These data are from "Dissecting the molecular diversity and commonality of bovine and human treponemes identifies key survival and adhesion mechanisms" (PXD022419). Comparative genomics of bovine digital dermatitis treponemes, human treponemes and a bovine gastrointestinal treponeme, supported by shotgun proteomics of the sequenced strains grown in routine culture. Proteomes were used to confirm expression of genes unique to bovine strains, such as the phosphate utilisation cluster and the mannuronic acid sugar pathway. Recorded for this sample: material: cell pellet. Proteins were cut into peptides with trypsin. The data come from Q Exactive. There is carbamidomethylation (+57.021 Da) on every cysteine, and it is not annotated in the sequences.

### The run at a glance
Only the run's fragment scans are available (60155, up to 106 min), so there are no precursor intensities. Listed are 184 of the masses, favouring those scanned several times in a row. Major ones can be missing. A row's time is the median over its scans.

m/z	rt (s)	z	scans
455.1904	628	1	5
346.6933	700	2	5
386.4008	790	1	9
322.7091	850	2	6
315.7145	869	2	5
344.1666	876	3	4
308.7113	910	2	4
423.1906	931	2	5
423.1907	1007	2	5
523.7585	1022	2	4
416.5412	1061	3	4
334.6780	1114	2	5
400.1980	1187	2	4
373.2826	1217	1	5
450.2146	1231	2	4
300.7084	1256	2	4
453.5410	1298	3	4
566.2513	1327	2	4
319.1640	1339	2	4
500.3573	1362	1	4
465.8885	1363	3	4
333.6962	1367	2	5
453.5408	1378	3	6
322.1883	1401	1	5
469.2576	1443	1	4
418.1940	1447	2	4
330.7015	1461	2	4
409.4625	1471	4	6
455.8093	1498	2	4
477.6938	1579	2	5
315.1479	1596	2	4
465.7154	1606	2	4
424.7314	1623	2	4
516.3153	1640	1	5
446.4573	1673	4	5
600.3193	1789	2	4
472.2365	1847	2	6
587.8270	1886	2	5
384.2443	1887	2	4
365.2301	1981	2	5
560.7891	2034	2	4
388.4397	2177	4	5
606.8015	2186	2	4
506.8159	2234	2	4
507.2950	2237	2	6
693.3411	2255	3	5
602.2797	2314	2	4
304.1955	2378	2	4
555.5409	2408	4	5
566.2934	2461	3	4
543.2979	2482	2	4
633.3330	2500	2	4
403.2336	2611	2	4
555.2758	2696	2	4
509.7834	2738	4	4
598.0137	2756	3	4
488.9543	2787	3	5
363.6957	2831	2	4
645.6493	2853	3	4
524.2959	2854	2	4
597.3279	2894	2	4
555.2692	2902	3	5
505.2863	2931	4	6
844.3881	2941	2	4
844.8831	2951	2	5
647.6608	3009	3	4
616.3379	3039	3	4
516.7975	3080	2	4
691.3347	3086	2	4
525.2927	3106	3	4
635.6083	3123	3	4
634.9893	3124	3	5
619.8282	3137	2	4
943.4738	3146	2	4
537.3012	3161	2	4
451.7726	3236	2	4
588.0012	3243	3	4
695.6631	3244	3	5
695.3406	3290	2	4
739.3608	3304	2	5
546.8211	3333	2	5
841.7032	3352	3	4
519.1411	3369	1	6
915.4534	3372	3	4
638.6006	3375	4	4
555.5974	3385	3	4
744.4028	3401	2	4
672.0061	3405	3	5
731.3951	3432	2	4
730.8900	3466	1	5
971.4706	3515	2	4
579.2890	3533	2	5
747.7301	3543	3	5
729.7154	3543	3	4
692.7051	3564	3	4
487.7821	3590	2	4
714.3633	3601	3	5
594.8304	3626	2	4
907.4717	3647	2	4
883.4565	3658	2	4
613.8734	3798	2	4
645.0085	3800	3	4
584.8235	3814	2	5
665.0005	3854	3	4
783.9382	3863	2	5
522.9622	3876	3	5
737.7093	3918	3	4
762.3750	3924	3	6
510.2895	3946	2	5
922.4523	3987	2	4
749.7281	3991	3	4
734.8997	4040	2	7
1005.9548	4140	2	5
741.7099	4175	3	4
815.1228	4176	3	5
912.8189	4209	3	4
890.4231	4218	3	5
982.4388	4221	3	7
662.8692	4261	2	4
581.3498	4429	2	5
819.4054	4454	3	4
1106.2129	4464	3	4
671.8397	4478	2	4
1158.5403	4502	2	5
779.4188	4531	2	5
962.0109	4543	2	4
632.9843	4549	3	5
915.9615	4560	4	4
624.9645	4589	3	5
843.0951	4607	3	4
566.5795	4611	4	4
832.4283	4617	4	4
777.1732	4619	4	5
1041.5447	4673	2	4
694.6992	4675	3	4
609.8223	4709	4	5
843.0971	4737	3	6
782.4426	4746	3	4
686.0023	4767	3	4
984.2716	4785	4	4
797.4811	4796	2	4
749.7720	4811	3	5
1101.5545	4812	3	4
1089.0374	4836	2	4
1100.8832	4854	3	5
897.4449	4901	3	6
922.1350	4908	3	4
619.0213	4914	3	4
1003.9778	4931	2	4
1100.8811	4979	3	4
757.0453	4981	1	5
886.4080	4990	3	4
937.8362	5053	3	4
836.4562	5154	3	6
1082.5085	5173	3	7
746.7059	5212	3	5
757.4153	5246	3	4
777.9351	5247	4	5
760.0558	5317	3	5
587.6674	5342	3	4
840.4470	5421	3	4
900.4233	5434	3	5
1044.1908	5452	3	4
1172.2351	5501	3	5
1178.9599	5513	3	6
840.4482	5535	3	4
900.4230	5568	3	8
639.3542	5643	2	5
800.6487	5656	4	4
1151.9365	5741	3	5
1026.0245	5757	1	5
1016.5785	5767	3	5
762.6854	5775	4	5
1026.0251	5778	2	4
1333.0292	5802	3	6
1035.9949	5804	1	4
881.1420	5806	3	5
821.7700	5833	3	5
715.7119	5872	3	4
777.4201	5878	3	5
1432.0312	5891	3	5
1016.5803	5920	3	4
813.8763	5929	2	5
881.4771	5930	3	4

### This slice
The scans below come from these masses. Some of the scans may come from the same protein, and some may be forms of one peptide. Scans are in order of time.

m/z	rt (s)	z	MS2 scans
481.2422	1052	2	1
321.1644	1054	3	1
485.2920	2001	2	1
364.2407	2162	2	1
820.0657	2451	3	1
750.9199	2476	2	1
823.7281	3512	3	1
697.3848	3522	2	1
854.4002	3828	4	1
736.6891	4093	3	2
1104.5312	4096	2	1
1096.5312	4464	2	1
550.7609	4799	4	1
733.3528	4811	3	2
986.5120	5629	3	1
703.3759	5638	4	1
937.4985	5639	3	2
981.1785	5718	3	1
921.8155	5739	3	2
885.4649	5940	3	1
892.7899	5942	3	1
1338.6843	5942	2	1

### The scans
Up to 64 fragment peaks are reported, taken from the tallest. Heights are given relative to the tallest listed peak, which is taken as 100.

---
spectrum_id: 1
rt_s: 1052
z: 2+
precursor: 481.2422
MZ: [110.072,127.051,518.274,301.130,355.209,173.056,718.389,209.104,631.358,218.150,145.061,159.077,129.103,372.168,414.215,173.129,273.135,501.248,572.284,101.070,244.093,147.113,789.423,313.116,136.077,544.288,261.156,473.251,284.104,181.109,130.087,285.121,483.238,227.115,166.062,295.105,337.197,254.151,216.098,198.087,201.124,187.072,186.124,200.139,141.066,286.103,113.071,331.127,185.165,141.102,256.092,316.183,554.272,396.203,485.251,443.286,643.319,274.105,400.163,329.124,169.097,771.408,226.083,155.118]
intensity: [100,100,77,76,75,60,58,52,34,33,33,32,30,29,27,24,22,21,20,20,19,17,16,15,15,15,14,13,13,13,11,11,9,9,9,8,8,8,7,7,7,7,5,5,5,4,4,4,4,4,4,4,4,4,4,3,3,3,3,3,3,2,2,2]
Putative peptide: GDASIYHAK [99%]
Peak assignments:
ion	m/z
y1	147.113
y2	218.150
y3	355.209
y4	518.274
y5	631.358
y5(2+)	316.183
y6	718.389
y7	789.423
b2	173.056
b3	244.093
b4	331.127
y1-H2O	129.103
y1-NH3	130.087
y2-H2O	200.139
y2-NH3	201.124
y3-H2O	337.197
y4-NH3	501.248
b3-H2O	226.083
b4-H2O	313.116
a2	145.061
a3	216.098
int(AS-H2O)	141.066
int(AS)	159.077
int(HA-CO)	181.109
int(DA)	187.072
int(HA)	209.104
int(DAS-H2O)	256.092
int(YH-CO)	273.135
int(DAS)	274.105
int(YH)	301.130
int(YHA)	372.168
int(IYH)	414.215
int(IYHA)	485.251
imm(H)	110.072
imm(Y)	136.077

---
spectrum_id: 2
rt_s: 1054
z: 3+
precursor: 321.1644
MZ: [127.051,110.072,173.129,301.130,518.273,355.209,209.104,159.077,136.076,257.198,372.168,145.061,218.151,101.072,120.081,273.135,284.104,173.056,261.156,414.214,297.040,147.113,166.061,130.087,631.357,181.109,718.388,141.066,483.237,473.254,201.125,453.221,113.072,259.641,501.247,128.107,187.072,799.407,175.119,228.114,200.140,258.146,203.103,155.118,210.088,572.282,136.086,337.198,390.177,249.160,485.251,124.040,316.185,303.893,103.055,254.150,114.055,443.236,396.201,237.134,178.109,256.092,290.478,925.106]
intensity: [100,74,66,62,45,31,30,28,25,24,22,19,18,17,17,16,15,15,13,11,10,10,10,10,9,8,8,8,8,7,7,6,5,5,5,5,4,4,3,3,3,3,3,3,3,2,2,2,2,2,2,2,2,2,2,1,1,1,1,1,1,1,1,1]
Same neutral mass as scan 1, in a different charge state and at about the same time. Recurring here: that scan's b2, y1, y2, y3, y4, y5, y5(2+) and y6.
Putative peptide: GDASIYHAK [99%]
Peak assignments:
ion	m/z
y1	147.113
y2	218.151
y3	355.209
y3(2+)	178.109
y4	518.273
y4(2+)	259.641
y5	631.357
y5(2+)	316.185
y6	718.388
b2	173.056
y1-NH3	130.087
y2-H2O	200.140
y2-NH3	201.125
y3-H2O	337.198
y4-NH3	501.247
a2	145.061
int(YHA)	372.168
int(IYH)	414.214
int(IYHA)	485.251
imm(H)	110.072
imm(Y)	136.076

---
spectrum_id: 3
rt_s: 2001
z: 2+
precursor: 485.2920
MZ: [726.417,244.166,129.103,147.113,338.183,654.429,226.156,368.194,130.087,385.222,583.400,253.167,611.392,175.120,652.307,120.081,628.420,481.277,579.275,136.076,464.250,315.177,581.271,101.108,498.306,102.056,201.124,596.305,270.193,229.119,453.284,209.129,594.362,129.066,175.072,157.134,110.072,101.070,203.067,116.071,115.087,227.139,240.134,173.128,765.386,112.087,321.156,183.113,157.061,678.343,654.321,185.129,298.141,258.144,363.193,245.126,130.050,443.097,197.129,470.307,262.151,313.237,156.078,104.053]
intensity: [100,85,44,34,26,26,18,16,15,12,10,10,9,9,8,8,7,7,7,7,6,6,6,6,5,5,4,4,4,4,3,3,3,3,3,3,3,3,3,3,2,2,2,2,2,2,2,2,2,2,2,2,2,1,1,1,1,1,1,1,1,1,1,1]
Putative peptide: IRDLLDPK [99%]
Peak assignments:
ion	m/z
y1	147.113
y2	244.166
b2	270.193
b3	385.222
b4	498.306
b5	611.392
b6	726.417
y1-H2O	129.103
y1-NH3	130.087
y2-H2O	226.156
y2-NH3	227.139
b2-NH3	253.167
b3-NH3	368.194
b4-NH3	481.277
b5-NH3	594.362
a4	470.307
int(DL-CO)	201.124
int(DL)	229.119
imm(K)	101.108
imm(R-NH3)	112.087

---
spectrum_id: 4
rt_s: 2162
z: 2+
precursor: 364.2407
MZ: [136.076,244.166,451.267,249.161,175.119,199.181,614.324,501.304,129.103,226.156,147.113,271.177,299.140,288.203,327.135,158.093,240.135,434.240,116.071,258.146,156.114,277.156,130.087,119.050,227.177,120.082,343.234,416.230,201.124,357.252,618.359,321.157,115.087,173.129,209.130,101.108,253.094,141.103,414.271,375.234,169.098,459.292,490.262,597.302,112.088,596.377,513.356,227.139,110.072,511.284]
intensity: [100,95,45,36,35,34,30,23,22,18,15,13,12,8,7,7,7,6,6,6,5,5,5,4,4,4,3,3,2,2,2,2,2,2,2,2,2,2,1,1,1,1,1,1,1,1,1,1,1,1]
Putative peptide: LLSGLPK [99%]
Peak assignments:
ion	m/z
y1	147.113
y2	244.166
y3	357.252
y4	414.271
y5	501.304
b2	227.177
y1-H2O	129.103
y1-NH3	130.087
y2-H2O	226.156
y2-NH3	227.139
y6-H2O	596.377
a2	199.181
int(LSG-H2O)	240.135
int(LSG)	258.146
imm(K)	101.108

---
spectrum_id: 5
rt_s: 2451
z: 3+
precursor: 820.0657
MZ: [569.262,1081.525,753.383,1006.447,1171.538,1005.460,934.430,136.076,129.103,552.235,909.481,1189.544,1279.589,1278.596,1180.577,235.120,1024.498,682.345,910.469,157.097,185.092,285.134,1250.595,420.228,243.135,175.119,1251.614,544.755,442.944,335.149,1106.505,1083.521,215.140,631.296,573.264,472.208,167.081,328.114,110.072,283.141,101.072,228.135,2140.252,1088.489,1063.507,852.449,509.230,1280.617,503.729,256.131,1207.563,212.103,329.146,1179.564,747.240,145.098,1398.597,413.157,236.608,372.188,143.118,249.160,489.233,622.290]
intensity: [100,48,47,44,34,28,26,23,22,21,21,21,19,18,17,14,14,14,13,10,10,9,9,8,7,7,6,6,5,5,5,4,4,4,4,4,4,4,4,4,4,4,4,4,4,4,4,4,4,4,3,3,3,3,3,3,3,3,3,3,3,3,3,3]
Putative peptide: GVYAREEEATTAVGDGVAIPHCR [99%]
Peak assignments:
ion	m/z
y1	175.119
y2	335.149
y3	472.208
y3(2+)	236.608
y4	569.262
y4(2+)	285.134
y5	682.345
y6	753.383
y7	852.449
y8	909.481
y9	1024.498
y10	1081.525
y11	1180.577
y12	1251.614
b2	157.097
b8	934.430
b9	1005.460
b10	1106.505
b11	1207.563
b12	1278.596
y4-NH3	552.235
y10-H2O	1063.507
b10-H2O	1088.489
b10-H2O(2+)	544.755
b11-H2O	1189.544
b12-NH3(2+)	631.296
a2	129.103
a11	1179.564
a12	1250.595
int(AVG)	228.135
int(PH)	235.120
int(VGDG)	329.146
imm(H)	110.072
imm(Y)	136.076
b12 isotope	1279.589

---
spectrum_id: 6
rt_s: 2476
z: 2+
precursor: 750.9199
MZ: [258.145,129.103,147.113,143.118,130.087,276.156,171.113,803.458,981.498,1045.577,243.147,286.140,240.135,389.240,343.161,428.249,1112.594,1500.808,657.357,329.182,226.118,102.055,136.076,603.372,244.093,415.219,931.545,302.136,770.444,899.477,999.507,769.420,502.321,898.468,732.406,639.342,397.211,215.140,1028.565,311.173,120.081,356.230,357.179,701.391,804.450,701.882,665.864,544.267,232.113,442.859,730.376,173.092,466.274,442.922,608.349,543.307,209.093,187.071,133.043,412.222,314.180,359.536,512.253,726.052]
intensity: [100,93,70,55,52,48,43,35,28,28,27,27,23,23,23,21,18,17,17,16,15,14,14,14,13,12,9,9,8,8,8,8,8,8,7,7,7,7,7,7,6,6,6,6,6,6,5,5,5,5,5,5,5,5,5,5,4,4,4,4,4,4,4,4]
Putative peptide: VADGINKAETLIEK [99%]
Peak assignments:
ion	m/z
y1	147.113
y2	276.156
y3	389.240
y4	502.321
y5	603.372
y6	732.406
y7	803.458
y8	931.545
y8(2+)	466.274
y9	1045.577
y11(2+)	608.349
y12(2+)	665.864
y13(2+)	701.391
b2	171.113
b3	286.140
b4	343.161
b8	769.420
b9	898.468
b10	999.507
b11	1112.594
y1-H2O	129.103
y1-NH3	130.087
y9-NH3	1028.565
y12-NH3(2+)	657.357
b10-H2O	981.498
a2	143.118
a3	258.145
int(AD)	187.071
int(TL)	215.140
int(NK)	243.147
int(ADG)	244.093
int(AET)	302.136
int(KAE-H2O)	311.173
int(NKA)	314.180
int(KAE)	329.182
int(INK)	356.230
int(ADGI)	357.179
int(AETL)	415.219
imm(E)	102.055
b9 isotope	899.477

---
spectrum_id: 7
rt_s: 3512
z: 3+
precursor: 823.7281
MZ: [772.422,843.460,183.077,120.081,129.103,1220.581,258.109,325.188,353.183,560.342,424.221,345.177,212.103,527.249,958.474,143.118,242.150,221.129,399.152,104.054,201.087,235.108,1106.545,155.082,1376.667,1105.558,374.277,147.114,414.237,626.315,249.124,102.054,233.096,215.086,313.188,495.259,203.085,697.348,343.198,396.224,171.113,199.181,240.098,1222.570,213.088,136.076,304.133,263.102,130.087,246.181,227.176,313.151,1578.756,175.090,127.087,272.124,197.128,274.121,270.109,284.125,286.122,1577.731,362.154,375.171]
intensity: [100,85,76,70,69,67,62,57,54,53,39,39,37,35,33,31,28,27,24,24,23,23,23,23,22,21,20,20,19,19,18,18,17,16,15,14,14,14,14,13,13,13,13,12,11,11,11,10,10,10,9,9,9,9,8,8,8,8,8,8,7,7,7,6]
Putative peptide: EAGLAAMTFSNGVDFDAPDGEKVK [99%]
Peak assignments:
ion	m/z
y1	147.114
y2	246.181
y3	374.277
y5	560.342
y7	772.422
y8	843.460
y9	958.474
y10	1105.558
y11	1220.581
y13	1376.667
y15	1577.731
y21(2+)	1106.545
b2	201.087
b3	258.109
y1-H2O	129.103
y1-NH3	130.087
b2-H2O	183.077
b3-H2O	240.098
b4-H2O	353.183
b5-H2O	424.221
b6-H2O	495.259
a1	102.054
int(GL-CO)	143.118
int(GL)	171.113
int(AM-CO)	175.090
int(AM)	203.085
int(PD)	213.088
int(MT-H2O)	215.086
int(TF-CO)	221.129
int(MT)	233.096
int(FS)	235.108
int(AGL)	242.150
int(TF)	249.124
int(DF)	263.102
int(PDG)	270.109
int(GVD)	272.124
int(AAM)	274.121
int(DAP)	284.125
int(AMT-H2O)	286.122
int(AMT)	304.133
int(AGLA)	313.188
int(AAMT)	375.171
int(DAPD)	399.152
int(GEKV)	414.237
int(PDGEK)	527.249
int(PDGEKV)	626.315
imm(M)	104.054
imm(F)	120.081

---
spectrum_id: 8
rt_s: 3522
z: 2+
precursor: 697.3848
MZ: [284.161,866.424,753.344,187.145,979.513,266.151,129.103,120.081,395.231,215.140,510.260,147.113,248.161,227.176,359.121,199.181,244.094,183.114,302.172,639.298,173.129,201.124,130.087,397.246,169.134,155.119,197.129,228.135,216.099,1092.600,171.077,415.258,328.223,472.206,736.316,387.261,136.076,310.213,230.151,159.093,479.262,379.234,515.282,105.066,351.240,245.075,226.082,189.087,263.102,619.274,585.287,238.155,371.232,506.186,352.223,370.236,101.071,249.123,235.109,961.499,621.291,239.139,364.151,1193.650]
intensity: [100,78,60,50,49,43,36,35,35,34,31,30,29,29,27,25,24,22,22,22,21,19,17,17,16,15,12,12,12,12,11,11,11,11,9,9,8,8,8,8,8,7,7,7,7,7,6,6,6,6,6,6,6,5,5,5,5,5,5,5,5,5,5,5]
Putative peptide: LSTLLLNEDFTK [99%]
Peak assignments:
ion	m/z
y1	147.113
y2	248.161
y3	395.231
y4	510.260
y5	639.298
y6	753.344
y7	866.424
y8	979.513
y9	1092.600
y10	1193.650
b2	201.124
b3	302.172
b4	415.258
y1-H2O	129.103
y1-NH3	130.087
y2-H2O	230.151
y5-H2O	621.291
y6-NH3	736.316
y8-H2O	961.499
b2-H2O	183.114
b3-H2O	284.161
b4-H2O	397.246
a2	173.129
a4	387.261
int(ST-H2O)	171.077
int(TL-CO)	187.145
int(ST)	189.087
int(TL-H2O)	197.129
int(LL-CO)	199.181
int(TL)	215.140
int(NE-CO)	216.099
int(NE-H2O)	226.082
int(LL)	227.176
int(LN)	228.135
int(DF-CO)	235.109
int(NE)	244.094
int(ED)	245.075
int(FT)	249.123
int(DF)	263.102
int(TLL-H2O)	310.213
int(TLL)	328.223
int(NED)	359.121
int(DFT)	364.151
int(LNED)	472.206
int(NEDF)	506.186
imm(F)	120.081

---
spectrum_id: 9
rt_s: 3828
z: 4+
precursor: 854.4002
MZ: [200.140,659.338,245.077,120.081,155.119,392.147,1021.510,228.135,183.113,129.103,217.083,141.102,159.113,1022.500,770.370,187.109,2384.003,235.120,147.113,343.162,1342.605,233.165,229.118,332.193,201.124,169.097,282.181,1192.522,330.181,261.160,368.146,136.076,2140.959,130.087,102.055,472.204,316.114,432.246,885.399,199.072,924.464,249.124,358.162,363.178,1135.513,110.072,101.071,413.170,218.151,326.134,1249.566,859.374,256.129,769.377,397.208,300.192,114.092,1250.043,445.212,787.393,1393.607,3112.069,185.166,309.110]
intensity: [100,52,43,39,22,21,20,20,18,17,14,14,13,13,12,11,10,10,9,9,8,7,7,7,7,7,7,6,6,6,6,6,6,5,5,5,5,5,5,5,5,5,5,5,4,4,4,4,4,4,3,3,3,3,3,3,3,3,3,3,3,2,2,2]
Putative peptide: NIDEFLSVIDEAESEKDAQEMPHQPTENAK [90%]
Peak assignments:
ion	m/z
y1	147.113
y2	218.151
y3	332.193
y6	659.338
y7	787.393
y9	1021.510
y21(2+)	1192.522
b2	228.135
b3	343.162
b4	472.204
y1-H2O	129.103
y1-NH3	130.087
y2-NH3	201.124
y7-NH3	770.370
y10-NH3	1135.513
b3-NH3	326.134
a2	200.140
int(SV-CO)	159.113
int(SV-H2O)	169.097
int(SV)	187.109
int(ES-H2O)	199.072
int(ES)	217.083
int(ID)	229.118
int(FL-CO)	233.165
int(PH)	235.120
int(DE)	245.077
int(FL)	261.160
int(LSV-H2O)	282.181
int(LSV)	300.192
int(DEA)	316.114
int(IDE)	358.162
int(PHQ)	363.178
int(DEF)	392.147
imm(Q)	101.071
imm(E)	102.055
imm(H)	110.072
imm(F)	120.081

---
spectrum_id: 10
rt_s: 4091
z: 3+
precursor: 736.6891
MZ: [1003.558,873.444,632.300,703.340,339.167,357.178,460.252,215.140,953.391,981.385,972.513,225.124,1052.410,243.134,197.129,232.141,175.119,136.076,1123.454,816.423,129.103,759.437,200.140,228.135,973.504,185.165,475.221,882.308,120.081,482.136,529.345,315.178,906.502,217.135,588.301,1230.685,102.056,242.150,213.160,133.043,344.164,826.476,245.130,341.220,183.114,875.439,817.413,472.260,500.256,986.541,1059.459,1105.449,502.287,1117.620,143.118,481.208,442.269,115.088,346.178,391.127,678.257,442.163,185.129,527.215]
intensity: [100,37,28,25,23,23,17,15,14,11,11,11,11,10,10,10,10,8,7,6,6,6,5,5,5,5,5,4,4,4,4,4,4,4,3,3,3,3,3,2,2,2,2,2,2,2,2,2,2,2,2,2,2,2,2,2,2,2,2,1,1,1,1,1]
Putative peptide: SSCM[+15.9949]PVM[+15.9949]GVAAIVGLAGDVEGR [99%]
Peak assignments:
ion	m/z
y1	175.119
y2	232.141
y4	460.252
y6	632.300
y7	703.340
y8	816.423
y9	873.444
y10	972.513
b4	482.136
b6	678.257
b8	882.308
b9	981.385
b10	1052.410
b11	1123.454
b11-CH4SO	1059.459
b11-H2O	1105.449
a9	953.391
int(GVA)	228.135
int(VAA)	242.150
int(AIVG)	341.220
int(M[+15.9949]PV)	344.164
int(PVM[+15.9949]GV)	500.256
imm(E)	102.056
imm(C(cam))	133.043
Probably mixed in: ELNIPFTEIIQR (2+), giving b2 243.134, b3 357.178, y4 529.345, y6 759.437, y7 906.502, y8 1003.558, y10 1230.685

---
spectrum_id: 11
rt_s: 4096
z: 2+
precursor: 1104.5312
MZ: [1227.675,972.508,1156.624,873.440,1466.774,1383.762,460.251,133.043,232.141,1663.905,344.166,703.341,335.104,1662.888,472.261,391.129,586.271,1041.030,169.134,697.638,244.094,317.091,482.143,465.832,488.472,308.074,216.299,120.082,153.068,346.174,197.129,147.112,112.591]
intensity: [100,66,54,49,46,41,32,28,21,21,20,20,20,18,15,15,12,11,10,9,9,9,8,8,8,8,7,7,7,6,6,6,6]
Same neutral mass as scan 10, at another charge and at about the same time. Shared peaks include that scan's b4, y2, y4, y7, y9 and y10.
Putative peptide: SSCM[+15.9949]PVM[+15.9949]GVAAIVGLAGDVEGR [90%]
Peak assignments:
ion	m/z
y2	232.141
y4	460.251
y7	703.341
y9	873.440
y10	972.508
y12	1156.624
y13	1227.675
y15	1383.762
b3	335.104
b4	482.143
b3-H2O	317.091
int(PV-CO)	169.134
int(PV)	197.129
int(AGD)	244.094
int(CM[+15.9949])	308.074
int(M[+15.9949]PV)	344.166
imm(C(cam))	133.043

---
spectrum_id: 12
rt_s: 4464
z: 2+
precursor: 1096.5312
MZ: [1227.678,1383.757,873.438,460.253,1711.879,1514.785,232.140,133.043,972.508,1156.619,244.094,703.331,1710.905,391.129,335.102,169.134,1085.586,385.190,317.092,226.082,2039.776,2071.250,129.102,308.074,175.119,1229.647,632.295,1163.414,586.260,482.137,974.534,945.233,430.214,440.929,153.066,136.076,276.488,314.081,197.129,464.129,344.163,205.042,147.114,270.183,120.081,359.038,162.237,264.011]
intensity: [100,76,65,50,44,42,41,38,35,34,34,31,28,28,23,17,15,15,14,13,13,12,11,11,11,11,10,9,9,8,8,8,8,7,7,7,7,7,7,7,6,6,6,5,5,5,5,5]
Against scan 10, this peptide measures about 16.00 Da lighter. Recurring here: that scan's b4, y1, y2, y4, y6, y7, y9 and y10.
Putative peptide: SSCM[+15.9949]PVMGVAAIVGLAGDVEGR [99%]
Peak assignments:
ion	m/z
y1	175.119
y2	232.140
y4	460.253
y6	632.295
y7	703.331
y9	873.438
y10	972.508
y11	1085.586
y12	1156.619
y13	1227.678
y15	1383.757
y16	1514.785
y18	1710.905
b3	335.102
b4	482.137
y3-NH3	344.163
b3-H2O	317.092
b4-H2O	464.129
int(PV-CO)	169.134
int(PV)	197.129
int(AGD)	244.094
int(CM[+15.9949])	308.074
int(PVMG)	385.190
imm(C(cam))	133.043

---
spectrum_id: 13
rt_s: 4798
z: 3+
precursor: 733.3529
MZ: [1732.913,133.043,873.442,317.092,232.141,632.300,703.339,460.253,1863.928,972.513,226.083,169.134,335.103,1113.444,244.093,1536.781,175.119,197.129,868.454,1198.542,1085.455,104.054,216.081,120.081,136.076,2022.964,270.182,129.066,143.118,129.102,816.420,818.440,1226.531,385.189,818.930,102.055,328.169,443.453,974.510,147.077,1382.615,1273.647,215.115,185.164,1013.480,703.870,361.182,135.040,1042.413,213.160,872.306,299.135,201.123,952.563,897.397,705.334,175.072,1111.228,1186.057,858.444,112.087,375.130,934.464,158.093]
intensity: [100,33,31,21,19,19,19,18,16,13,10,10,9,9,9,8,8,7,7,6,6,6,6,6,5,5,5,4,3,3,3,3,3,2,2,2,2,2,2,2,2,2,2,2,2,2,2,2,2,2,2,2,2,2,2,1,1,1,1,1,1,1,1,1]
Putative peptide: no peptide assigned

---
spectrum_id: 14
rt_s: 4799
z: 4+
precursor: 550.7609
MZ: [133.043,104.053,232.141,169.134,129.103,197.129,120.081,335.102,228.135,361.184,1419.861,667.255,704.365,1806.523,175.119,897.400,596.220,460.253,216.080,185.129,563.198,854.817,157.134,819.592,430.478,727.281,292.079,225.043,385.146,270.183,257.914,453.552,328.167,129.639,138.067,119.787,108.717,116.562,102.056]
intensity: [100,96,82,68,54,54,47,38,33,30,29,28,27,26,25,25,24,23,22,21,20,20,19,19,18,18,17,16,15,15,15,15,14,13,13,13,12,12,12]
Putative peptide: SSCMPVMGVAAIVGLAGDVEGR + an aluminium ion in place of three protons (+23.958 Da) (site open) [40%]
Peak assignments:
ion	m/z
y1	175.119
y2	232.141
y3	361.184
y4	460.253
y9	897.400
y15(2+)	704.365
b3	335.102
b5	563.198
int(GVA)	228.135
int(IVG)	270.183
int(MPV)	328.167
imm(E)	102.056
imm(M)	104.053
imm(C(cam))	133.043

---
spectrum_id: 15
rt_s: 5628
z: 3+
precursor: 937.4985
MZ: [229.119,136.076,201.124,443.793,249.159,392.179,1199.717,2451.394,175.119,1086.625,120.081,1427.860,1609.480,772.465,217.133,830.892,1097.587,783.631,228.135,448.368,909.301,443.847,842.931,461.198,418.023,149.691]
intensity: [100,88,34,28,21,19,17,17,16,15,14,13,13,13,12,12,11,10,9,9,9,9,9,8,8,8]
Putative peptide: VEYINPFSEAAYNILSQVLGGEIKR [90%]
Peak assignments:
ion	m/z
y1	175.119
y7	772.465
y10	1086.625
y11	1199.717
b2	229.119
b3	392.179
a2	201.124
int(IN)	228.135
imm(F)	120.081
imm(Y)	136.076

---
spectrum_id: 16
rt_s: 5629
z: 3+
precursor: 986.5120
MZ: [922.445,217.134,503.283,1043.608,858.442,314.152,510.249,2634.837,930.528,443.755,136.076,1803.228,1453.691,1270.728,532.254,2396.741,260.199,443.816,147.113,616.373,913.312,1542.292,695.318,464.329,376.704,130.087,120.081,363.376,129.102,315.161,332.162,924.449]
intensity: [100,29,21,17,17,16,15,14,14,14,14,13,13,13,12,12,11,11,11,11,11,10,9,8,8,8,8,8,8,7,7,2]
Putative peptide: M[+15.9949]RVEYINPFSEAAYNILSQVLGGEIK [90%]
Peak assignments:
ion	m/z
y1	147.113
y2	260.199
y5	503.283
y6	616.373
y9	930.528
y10	1043.608
y12	1270.728
b4	532.254
b5	695.318
b7	922.445
b8(2+)	510.249
b12	1453.691
y1-H2O	129.102
y1-NH3	130.087
b7-CH4SO	858.442
int(PFS-H2O)	314.152
int(PFS)	332.162
imm(F)	120.081
imm(Y)	136.076

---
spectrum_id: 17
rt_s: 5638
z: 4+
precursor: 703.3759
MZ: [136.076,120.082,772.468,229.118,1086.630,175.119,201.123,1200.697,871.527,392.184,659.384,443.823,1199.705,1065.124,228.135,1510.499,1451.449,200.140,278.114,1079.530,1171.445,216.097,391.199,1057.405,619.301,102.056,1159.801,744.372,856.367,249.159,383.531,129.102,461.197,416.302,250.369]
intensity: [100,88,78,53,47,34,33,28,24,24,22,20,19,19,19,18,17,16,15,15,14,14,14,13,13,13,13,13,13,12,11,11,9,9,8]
Same neutral mass as scan 15, in a different charge state and at about the same time. The peaks in common include that scan's b2, b3, y1, y7, y10 and y11.
Putative peptide: VEYINPFSEAAYNILSQVLGGEIKR [90%]
Peak assignments:
ion	m/z
y1	175.119
y3	416.302
y6	659.384
y7	772.468
y8	871.527
y10	1086.630
y11	1199.705
b2	229.118
b3	392.184
b5	619.301
y3-NH3(2+)	200.140
a2	201.123
int(SQ)	216.097
int(IN)	228.135
int(YN)	278.114
int(YIN)	391.199
imm(E)	102.056
imm(F)	120.082
imm(Y)	136.076

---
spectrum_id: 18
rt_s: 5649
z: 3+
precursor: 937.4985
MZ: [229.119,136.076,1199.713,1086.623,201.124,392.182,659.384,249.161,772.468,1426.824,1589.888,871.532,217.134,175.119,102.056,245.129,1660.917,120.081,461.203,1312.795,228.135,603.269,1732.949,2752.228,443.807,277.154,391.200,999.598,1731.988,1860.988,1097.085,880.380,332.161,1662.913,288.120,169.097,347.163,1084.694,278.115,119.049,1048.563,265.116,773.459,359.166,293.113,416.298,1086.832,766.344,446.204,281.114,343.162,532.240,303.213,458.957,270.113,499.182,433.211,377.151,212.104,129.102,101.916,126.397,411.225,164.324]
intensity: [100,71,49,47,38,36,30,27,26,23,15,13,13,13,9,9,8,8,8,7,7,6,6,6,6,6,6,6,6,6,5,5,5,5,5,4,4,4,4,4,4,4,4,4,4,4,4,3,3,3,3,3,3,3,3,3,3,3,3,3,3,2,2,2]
Same precursor as scan 15 and at about the same time. The peaks in common include scan 15's b2, b3, y1, y7, y10 and y11.
Putative peptide: VEYINPFSEAAYNILSQVLGGEIKR [99%]
Peak assignments:
ion	m/z
y1	175.119
y2	303.213
y3	416.298
y6	659.384
y7	772.468
y8	871.532
y9	999.598
y10	1086.623
y11	1199.713
y12	1312.795
y13	1426.824
y14	1589.888
y15	1660.917
y16	1731.988
y17	1860.988
b2	229.119
b3	392.182
a2	201.124
int(NP)	212.104
int(PF-CO)	217.134
int(IN)	228.135
int(PF)	245.129
int(YI-CO)	249.161
int(EY-CO)	265.116
int(YI)	277.154
int(YN)	278.115
int(SEA)	288.120
int(EY)	293.113
int(PFS)	332.161
int(YIN)	391.200
int(NPFS)	446.204
int(PFSE)	461.203
int(PFSEA)	532.240
imm(E)	102.056
imm(F)	120.081
imm(Y)	136.076

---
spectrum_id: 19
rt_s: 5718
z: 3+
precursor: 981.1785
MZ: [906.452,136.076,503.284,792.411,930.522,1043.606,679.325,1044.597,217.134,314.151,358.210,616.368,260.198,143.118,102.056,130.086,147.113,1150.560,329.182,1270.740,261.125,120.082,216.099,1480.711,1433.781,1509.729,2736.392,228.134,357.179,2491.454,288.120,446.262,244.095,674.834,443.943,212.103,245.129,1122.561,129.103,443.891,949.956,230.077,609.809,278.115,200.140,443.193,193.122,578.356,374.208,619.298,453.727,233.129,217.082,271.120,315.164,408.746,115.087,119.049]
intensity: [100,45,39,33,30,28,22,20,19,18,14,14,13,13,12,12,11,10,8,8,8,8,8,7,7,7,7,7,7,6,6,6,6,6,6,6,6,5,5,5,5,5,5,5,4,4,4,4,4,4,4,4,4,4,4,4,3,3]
Relative to scan 16, this peptide measures about 16.00 Da lighter. The peaks in common include scan 16's y1, y2, y5, y6, y9, y10 and y12. Moved by the same mass: that scan's b5 to 679.325, b7 to 906.452.
Putative peptide: MRVEYINPFSEAAYNILSQVLGGEIK [99%]
Peak assignments:
ion	m/z
y1	147.113
y2	260.198
y4	446.262
y5	503.284
y6	616.368
y9	930.522
y10	1043.606
y12	1270.740
y13	1433.781
b5	679.325
b6	792.411
b7	906.452
b7(2+)	453.727
b9	1150.560
b10(2+)	619.298
b16(2+)	949.956
y1-H2O	129.103
y1-NH3	130.086
b2-NH3	271.120
b11-H2O(2+)	674.834
int(IN-CO)	200.140
int(NP)	212.103
int(SQ)	216.099
int(SE)	217.082
int(PF-CO)	217.134
int(IN)	228.134
int(GGE)	244.095
int(PF)	245.129
int(YN)	278.115
int(SEA)	288.120
int(SQV)	315.164
int(LSQ)	329.182
int(LGGE)	357.179
imm(E)	102.056
imm(F)	120.082
imm(Y)	136.076

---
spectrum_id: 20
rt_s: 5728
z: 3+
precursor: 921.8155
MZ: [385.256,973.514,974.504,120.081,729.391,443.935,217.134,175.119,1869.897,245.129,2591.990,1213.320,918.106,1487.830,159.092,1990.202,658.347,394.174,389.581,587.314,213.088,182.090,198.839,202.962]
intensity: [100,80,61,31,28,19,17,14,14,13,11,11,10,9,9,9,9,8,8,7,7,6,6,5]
Putative peptide: AGPANFIMGLSFITEGAIPFAASDPLR [60%]
Peak assignments:
ion	m/z
y1	175.119
y3	385.256
y5	587.314
y6	658.347
y7	729.391
y9	973.514
b5-NH3	394.174
int(DP)	213.088
int(PF-CO)	217.134
int(PF)	245.129
imm(F)	120.081

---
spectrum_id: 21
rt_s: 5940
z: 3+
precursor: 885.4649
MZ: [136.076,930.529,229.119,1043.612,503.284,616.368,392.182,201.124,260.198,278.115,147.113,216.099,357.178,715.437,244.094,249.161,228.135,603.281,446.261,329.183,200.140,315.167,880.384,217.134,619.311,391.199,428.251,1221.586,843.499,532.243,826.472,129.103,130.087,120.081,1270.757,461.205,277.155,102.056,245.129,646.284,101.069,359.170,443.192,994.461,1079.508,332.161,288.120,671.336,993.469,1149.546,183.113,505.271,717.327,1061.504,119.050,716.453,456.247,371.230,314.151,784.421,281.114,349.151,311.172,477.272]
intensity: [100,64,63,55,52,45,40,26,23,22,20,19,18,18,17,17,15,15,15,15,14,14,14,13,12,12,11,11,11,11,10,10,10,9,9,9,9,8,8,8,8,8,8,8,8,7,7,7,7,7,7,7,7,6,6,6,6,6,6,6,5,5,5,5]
Against scan 15, the neutral mass is about 156.10 Da lighter. Recurring here: that scan's b2 and b3. Shifted by that mass: that scan's y7 to 616.368 (y6 here), y10 to 930.529 (y9 here), y11 to 1043.612 (y10 here).
Putative peptide: VEYINPFSEAAYNILSQVLGGEIK [99%]
Peak assignments:
ion	m/z
y1	147.113
y2	260.198
y4	446.261
y5	503.284
y6	616.368
y7	715.437
y8	843.499
y9	930.529
y10	1043.612
b2	229.119
b3	392.182
b4	505.271
b5	619.311
b9	1079.508
b11	1221.586
y1-H2O	129.103
y1-NH3	130.087
y3-H2O	371.230
y4-H2O	428.251
y8-NH3	826.472
b9-H2O	1061.504
a2	201.124
a4	477.272
int(IN-CO)	200.140
int(SQ)	216.099
int(PF-CO)	217.134
int(IN)	228.135
int(GGE)	244.094
int(PF)	245.129
int(YI-CO)	249.161
int(YI)	277.155
int(YN)	278.115
int(SEA)	288.120
int(LSQ-H2O)	311.172
int(PFS-H2O)	314.151
int(SQV)	315.167
int(LSQ)	329.183
int(PFS)	332.161
int(AYN)	349.151
int(LGGE)	357.178
int(NPF)	359.170
int(YIN)	391.199
int(PFSE)	461.205
int(PFSEA)	532.243
int(PFSEAA)	603.281
imm(E)	102.056
imm(F)	120.081
imm(Y)	136.076

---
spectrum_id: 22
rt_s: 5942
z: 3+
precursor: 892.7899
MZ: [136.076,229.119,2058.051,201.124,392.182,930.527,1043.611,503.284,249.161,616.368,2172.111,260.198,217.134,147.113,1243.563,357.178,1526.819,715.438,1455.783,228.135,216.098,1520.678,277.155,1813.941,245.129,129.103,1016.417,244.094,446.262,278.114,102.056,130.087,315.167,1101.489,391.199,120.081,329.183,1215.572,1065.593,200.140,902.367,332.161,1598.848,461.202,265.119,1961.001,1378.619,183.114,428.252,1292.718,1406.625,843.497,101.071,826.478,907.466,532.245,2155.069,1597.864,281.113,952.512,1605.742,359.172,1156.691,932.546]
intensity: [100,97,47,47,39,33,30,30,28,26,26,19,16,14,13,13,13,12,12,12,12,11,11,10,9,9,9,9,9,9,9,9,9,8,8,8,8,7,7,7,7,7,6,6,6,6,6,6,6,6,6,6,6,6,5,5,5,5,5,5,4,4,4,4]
Compared with scan 21, this peptide measures about 21.98 Da heavier. Recurring here: scan 21's y2, y4, y5, y6, y7, y8, y9 and y10. Shifted by that mass: that scan's b9 to 1101.489, b11 to 1243.563.
Putative peptide: VEYINPFSEAAYNILSQVLGGEIK with a sodium ion in place of a proton (+21.982 Da) (unlocalised) [90%]
Peak assignments:
ion	m/z
y1	147.113
y2	260.198
y4	446.262
y5	503.284
y6	616.368
y7	715.438
y8	843.497
y9	930.527
y10	1043.611
y11	1156.691
y17	1813.941
y17(2+)	907.466
y18	1961.001
y19	2058.051
y20	2172.111
b2	229.119
b3	392.182
b9	1101.489
b11	1243.563
b12	1406.625
b13	1520.678
y1-H2O	129.103
y1-NH3	130.087
y4-H2O	428.252
y20-NH3	2155.069
a2	201.124
a11	1215.572
int(IN-CO)	200.140
int(SQ)	216.098
int(PF-CO)	217.134
int(IN)	228.135
int(GGE)	244.094
int(PF)	245.129
int(YI-CO)	249.161
int(YI)	277.155
int(YN)	278.114
int(SQV)	315.167
int(LSQ)	329.183
int(PFS)	332.161
int(LGGE)	357.178
int(NPF)	359.172
int(YIN)	391.199
imm(Q)	101.071
imm(E)	102.056
imm(F)	120.081
imm(Y)	136.076

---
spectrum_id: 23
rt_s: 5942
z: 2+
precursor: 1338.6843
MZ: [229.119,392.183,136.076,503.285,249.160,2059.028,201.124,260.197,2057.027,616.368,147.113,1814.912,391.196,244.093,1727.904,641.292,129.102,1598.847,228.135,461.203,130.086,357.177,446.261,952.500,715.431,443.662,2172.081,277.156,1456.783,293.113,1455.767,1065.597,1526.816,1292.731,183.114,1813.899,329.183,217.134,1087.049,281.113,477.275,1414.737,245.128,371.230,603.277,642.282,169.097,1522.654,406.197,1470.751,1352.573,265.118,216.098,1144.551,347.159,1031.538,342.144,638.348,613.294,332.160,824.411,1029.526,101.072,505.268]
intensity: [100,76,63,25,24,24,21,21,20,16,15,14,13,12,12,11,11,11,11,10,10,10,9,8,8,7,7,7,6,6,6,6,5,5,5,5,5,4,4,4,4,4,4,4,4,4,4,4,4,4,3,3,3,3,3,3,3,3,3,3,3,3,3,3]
Putative peptide: no peptide assigned

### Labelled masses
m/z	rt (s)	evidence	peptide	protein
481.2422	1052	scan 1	GDASIYHAK	fruA
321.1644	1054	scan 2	GDASIYHAK	fruA
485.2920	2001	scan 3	IRDLLDPK	fruA
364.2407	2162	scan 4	LLSGLPK	fruA
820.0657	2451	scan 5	GVYAREEEATTAVGDGVAIPHCR	fruA
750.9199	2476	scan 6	VADGINKAETLIEK	fruA
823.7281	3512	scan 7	EAGLAAMTFSNGVDFDAPDGEKVK	fruA
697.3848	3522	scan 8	LSTLLLNEDFTK	fruA
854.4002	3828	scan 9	NIDEFLSVIDEAESEKDAQEMPHQPTENAK	fruA
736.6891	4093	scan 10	SSCM[+15.9949]PVM[+15.9949]GVAAIVGLAGDVEGR	cheX
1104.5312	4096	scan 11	SSCM[+15.9949]PVM[+15.9949]GVAAIVGLAGDVEGR	cheX
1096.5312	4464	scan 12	SSCM[+15.9949]PVMGVAAIVGLAGDVEGR	cheX
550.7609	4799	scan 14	SSCMPVMGVAAIVGLAGDVEGR and an aluminium ion in place of three protons (+23.958 Da), position not fixed by the fragments (only a guess)	cheX, if the peptide is right
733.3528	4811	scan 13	no label	-
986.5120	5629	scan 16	M[+15.9949]RVEYINPFSEAAYNILSQVLGGEIK	cheX
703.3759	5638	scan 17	VEYINPFSEAAYNILSQVLGGEIKR	cheX
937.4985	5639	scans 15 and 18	VEYINPFSEAAYNILSQVLGGEIKR	cheX
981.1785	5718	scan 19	MRVEYINPFSEAAYNILSQVLGGEIK	cheX
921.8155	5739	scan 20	AGPANFIMGLSFITEGAIPFAASDPLR (uncertain)	fruA, if the peptide is right
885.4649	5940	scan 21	VEYINPFSEAAYNILSQVLGGEIK	cheX
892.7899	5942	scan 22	VEYINPFSEAAYNILSQVLGGEIK with a sodium ion in place of a proton (+21.982 Da) (unlocalised)	cheX
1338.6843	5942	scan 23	no label	-

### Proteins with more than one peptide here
- Scans 1, 2, 3, 4, 5, 6, 7, 8 and 9: 8 peptides of PTS fructose transporter subunit IIC (fruA, A0A0B7GV04, Treponema phagedenis). These scans cover residues 3-10, 47-69, 75-98, 120-131, 138-167, 249-262, 266-274 and 417-423 of its 636 residues. Scan 20 may belong here too.
- Scans 10, 11, 12, 15, 16, 17, 18, 19, 21 and 22: 4 peptides of Chemotaxis protein CheX (cheX, A0A0B7GUY3, Treponema phagedenis). These scans cover residues 1-27 and 34-55 of its 154 residues. Scan 14 may belong here too.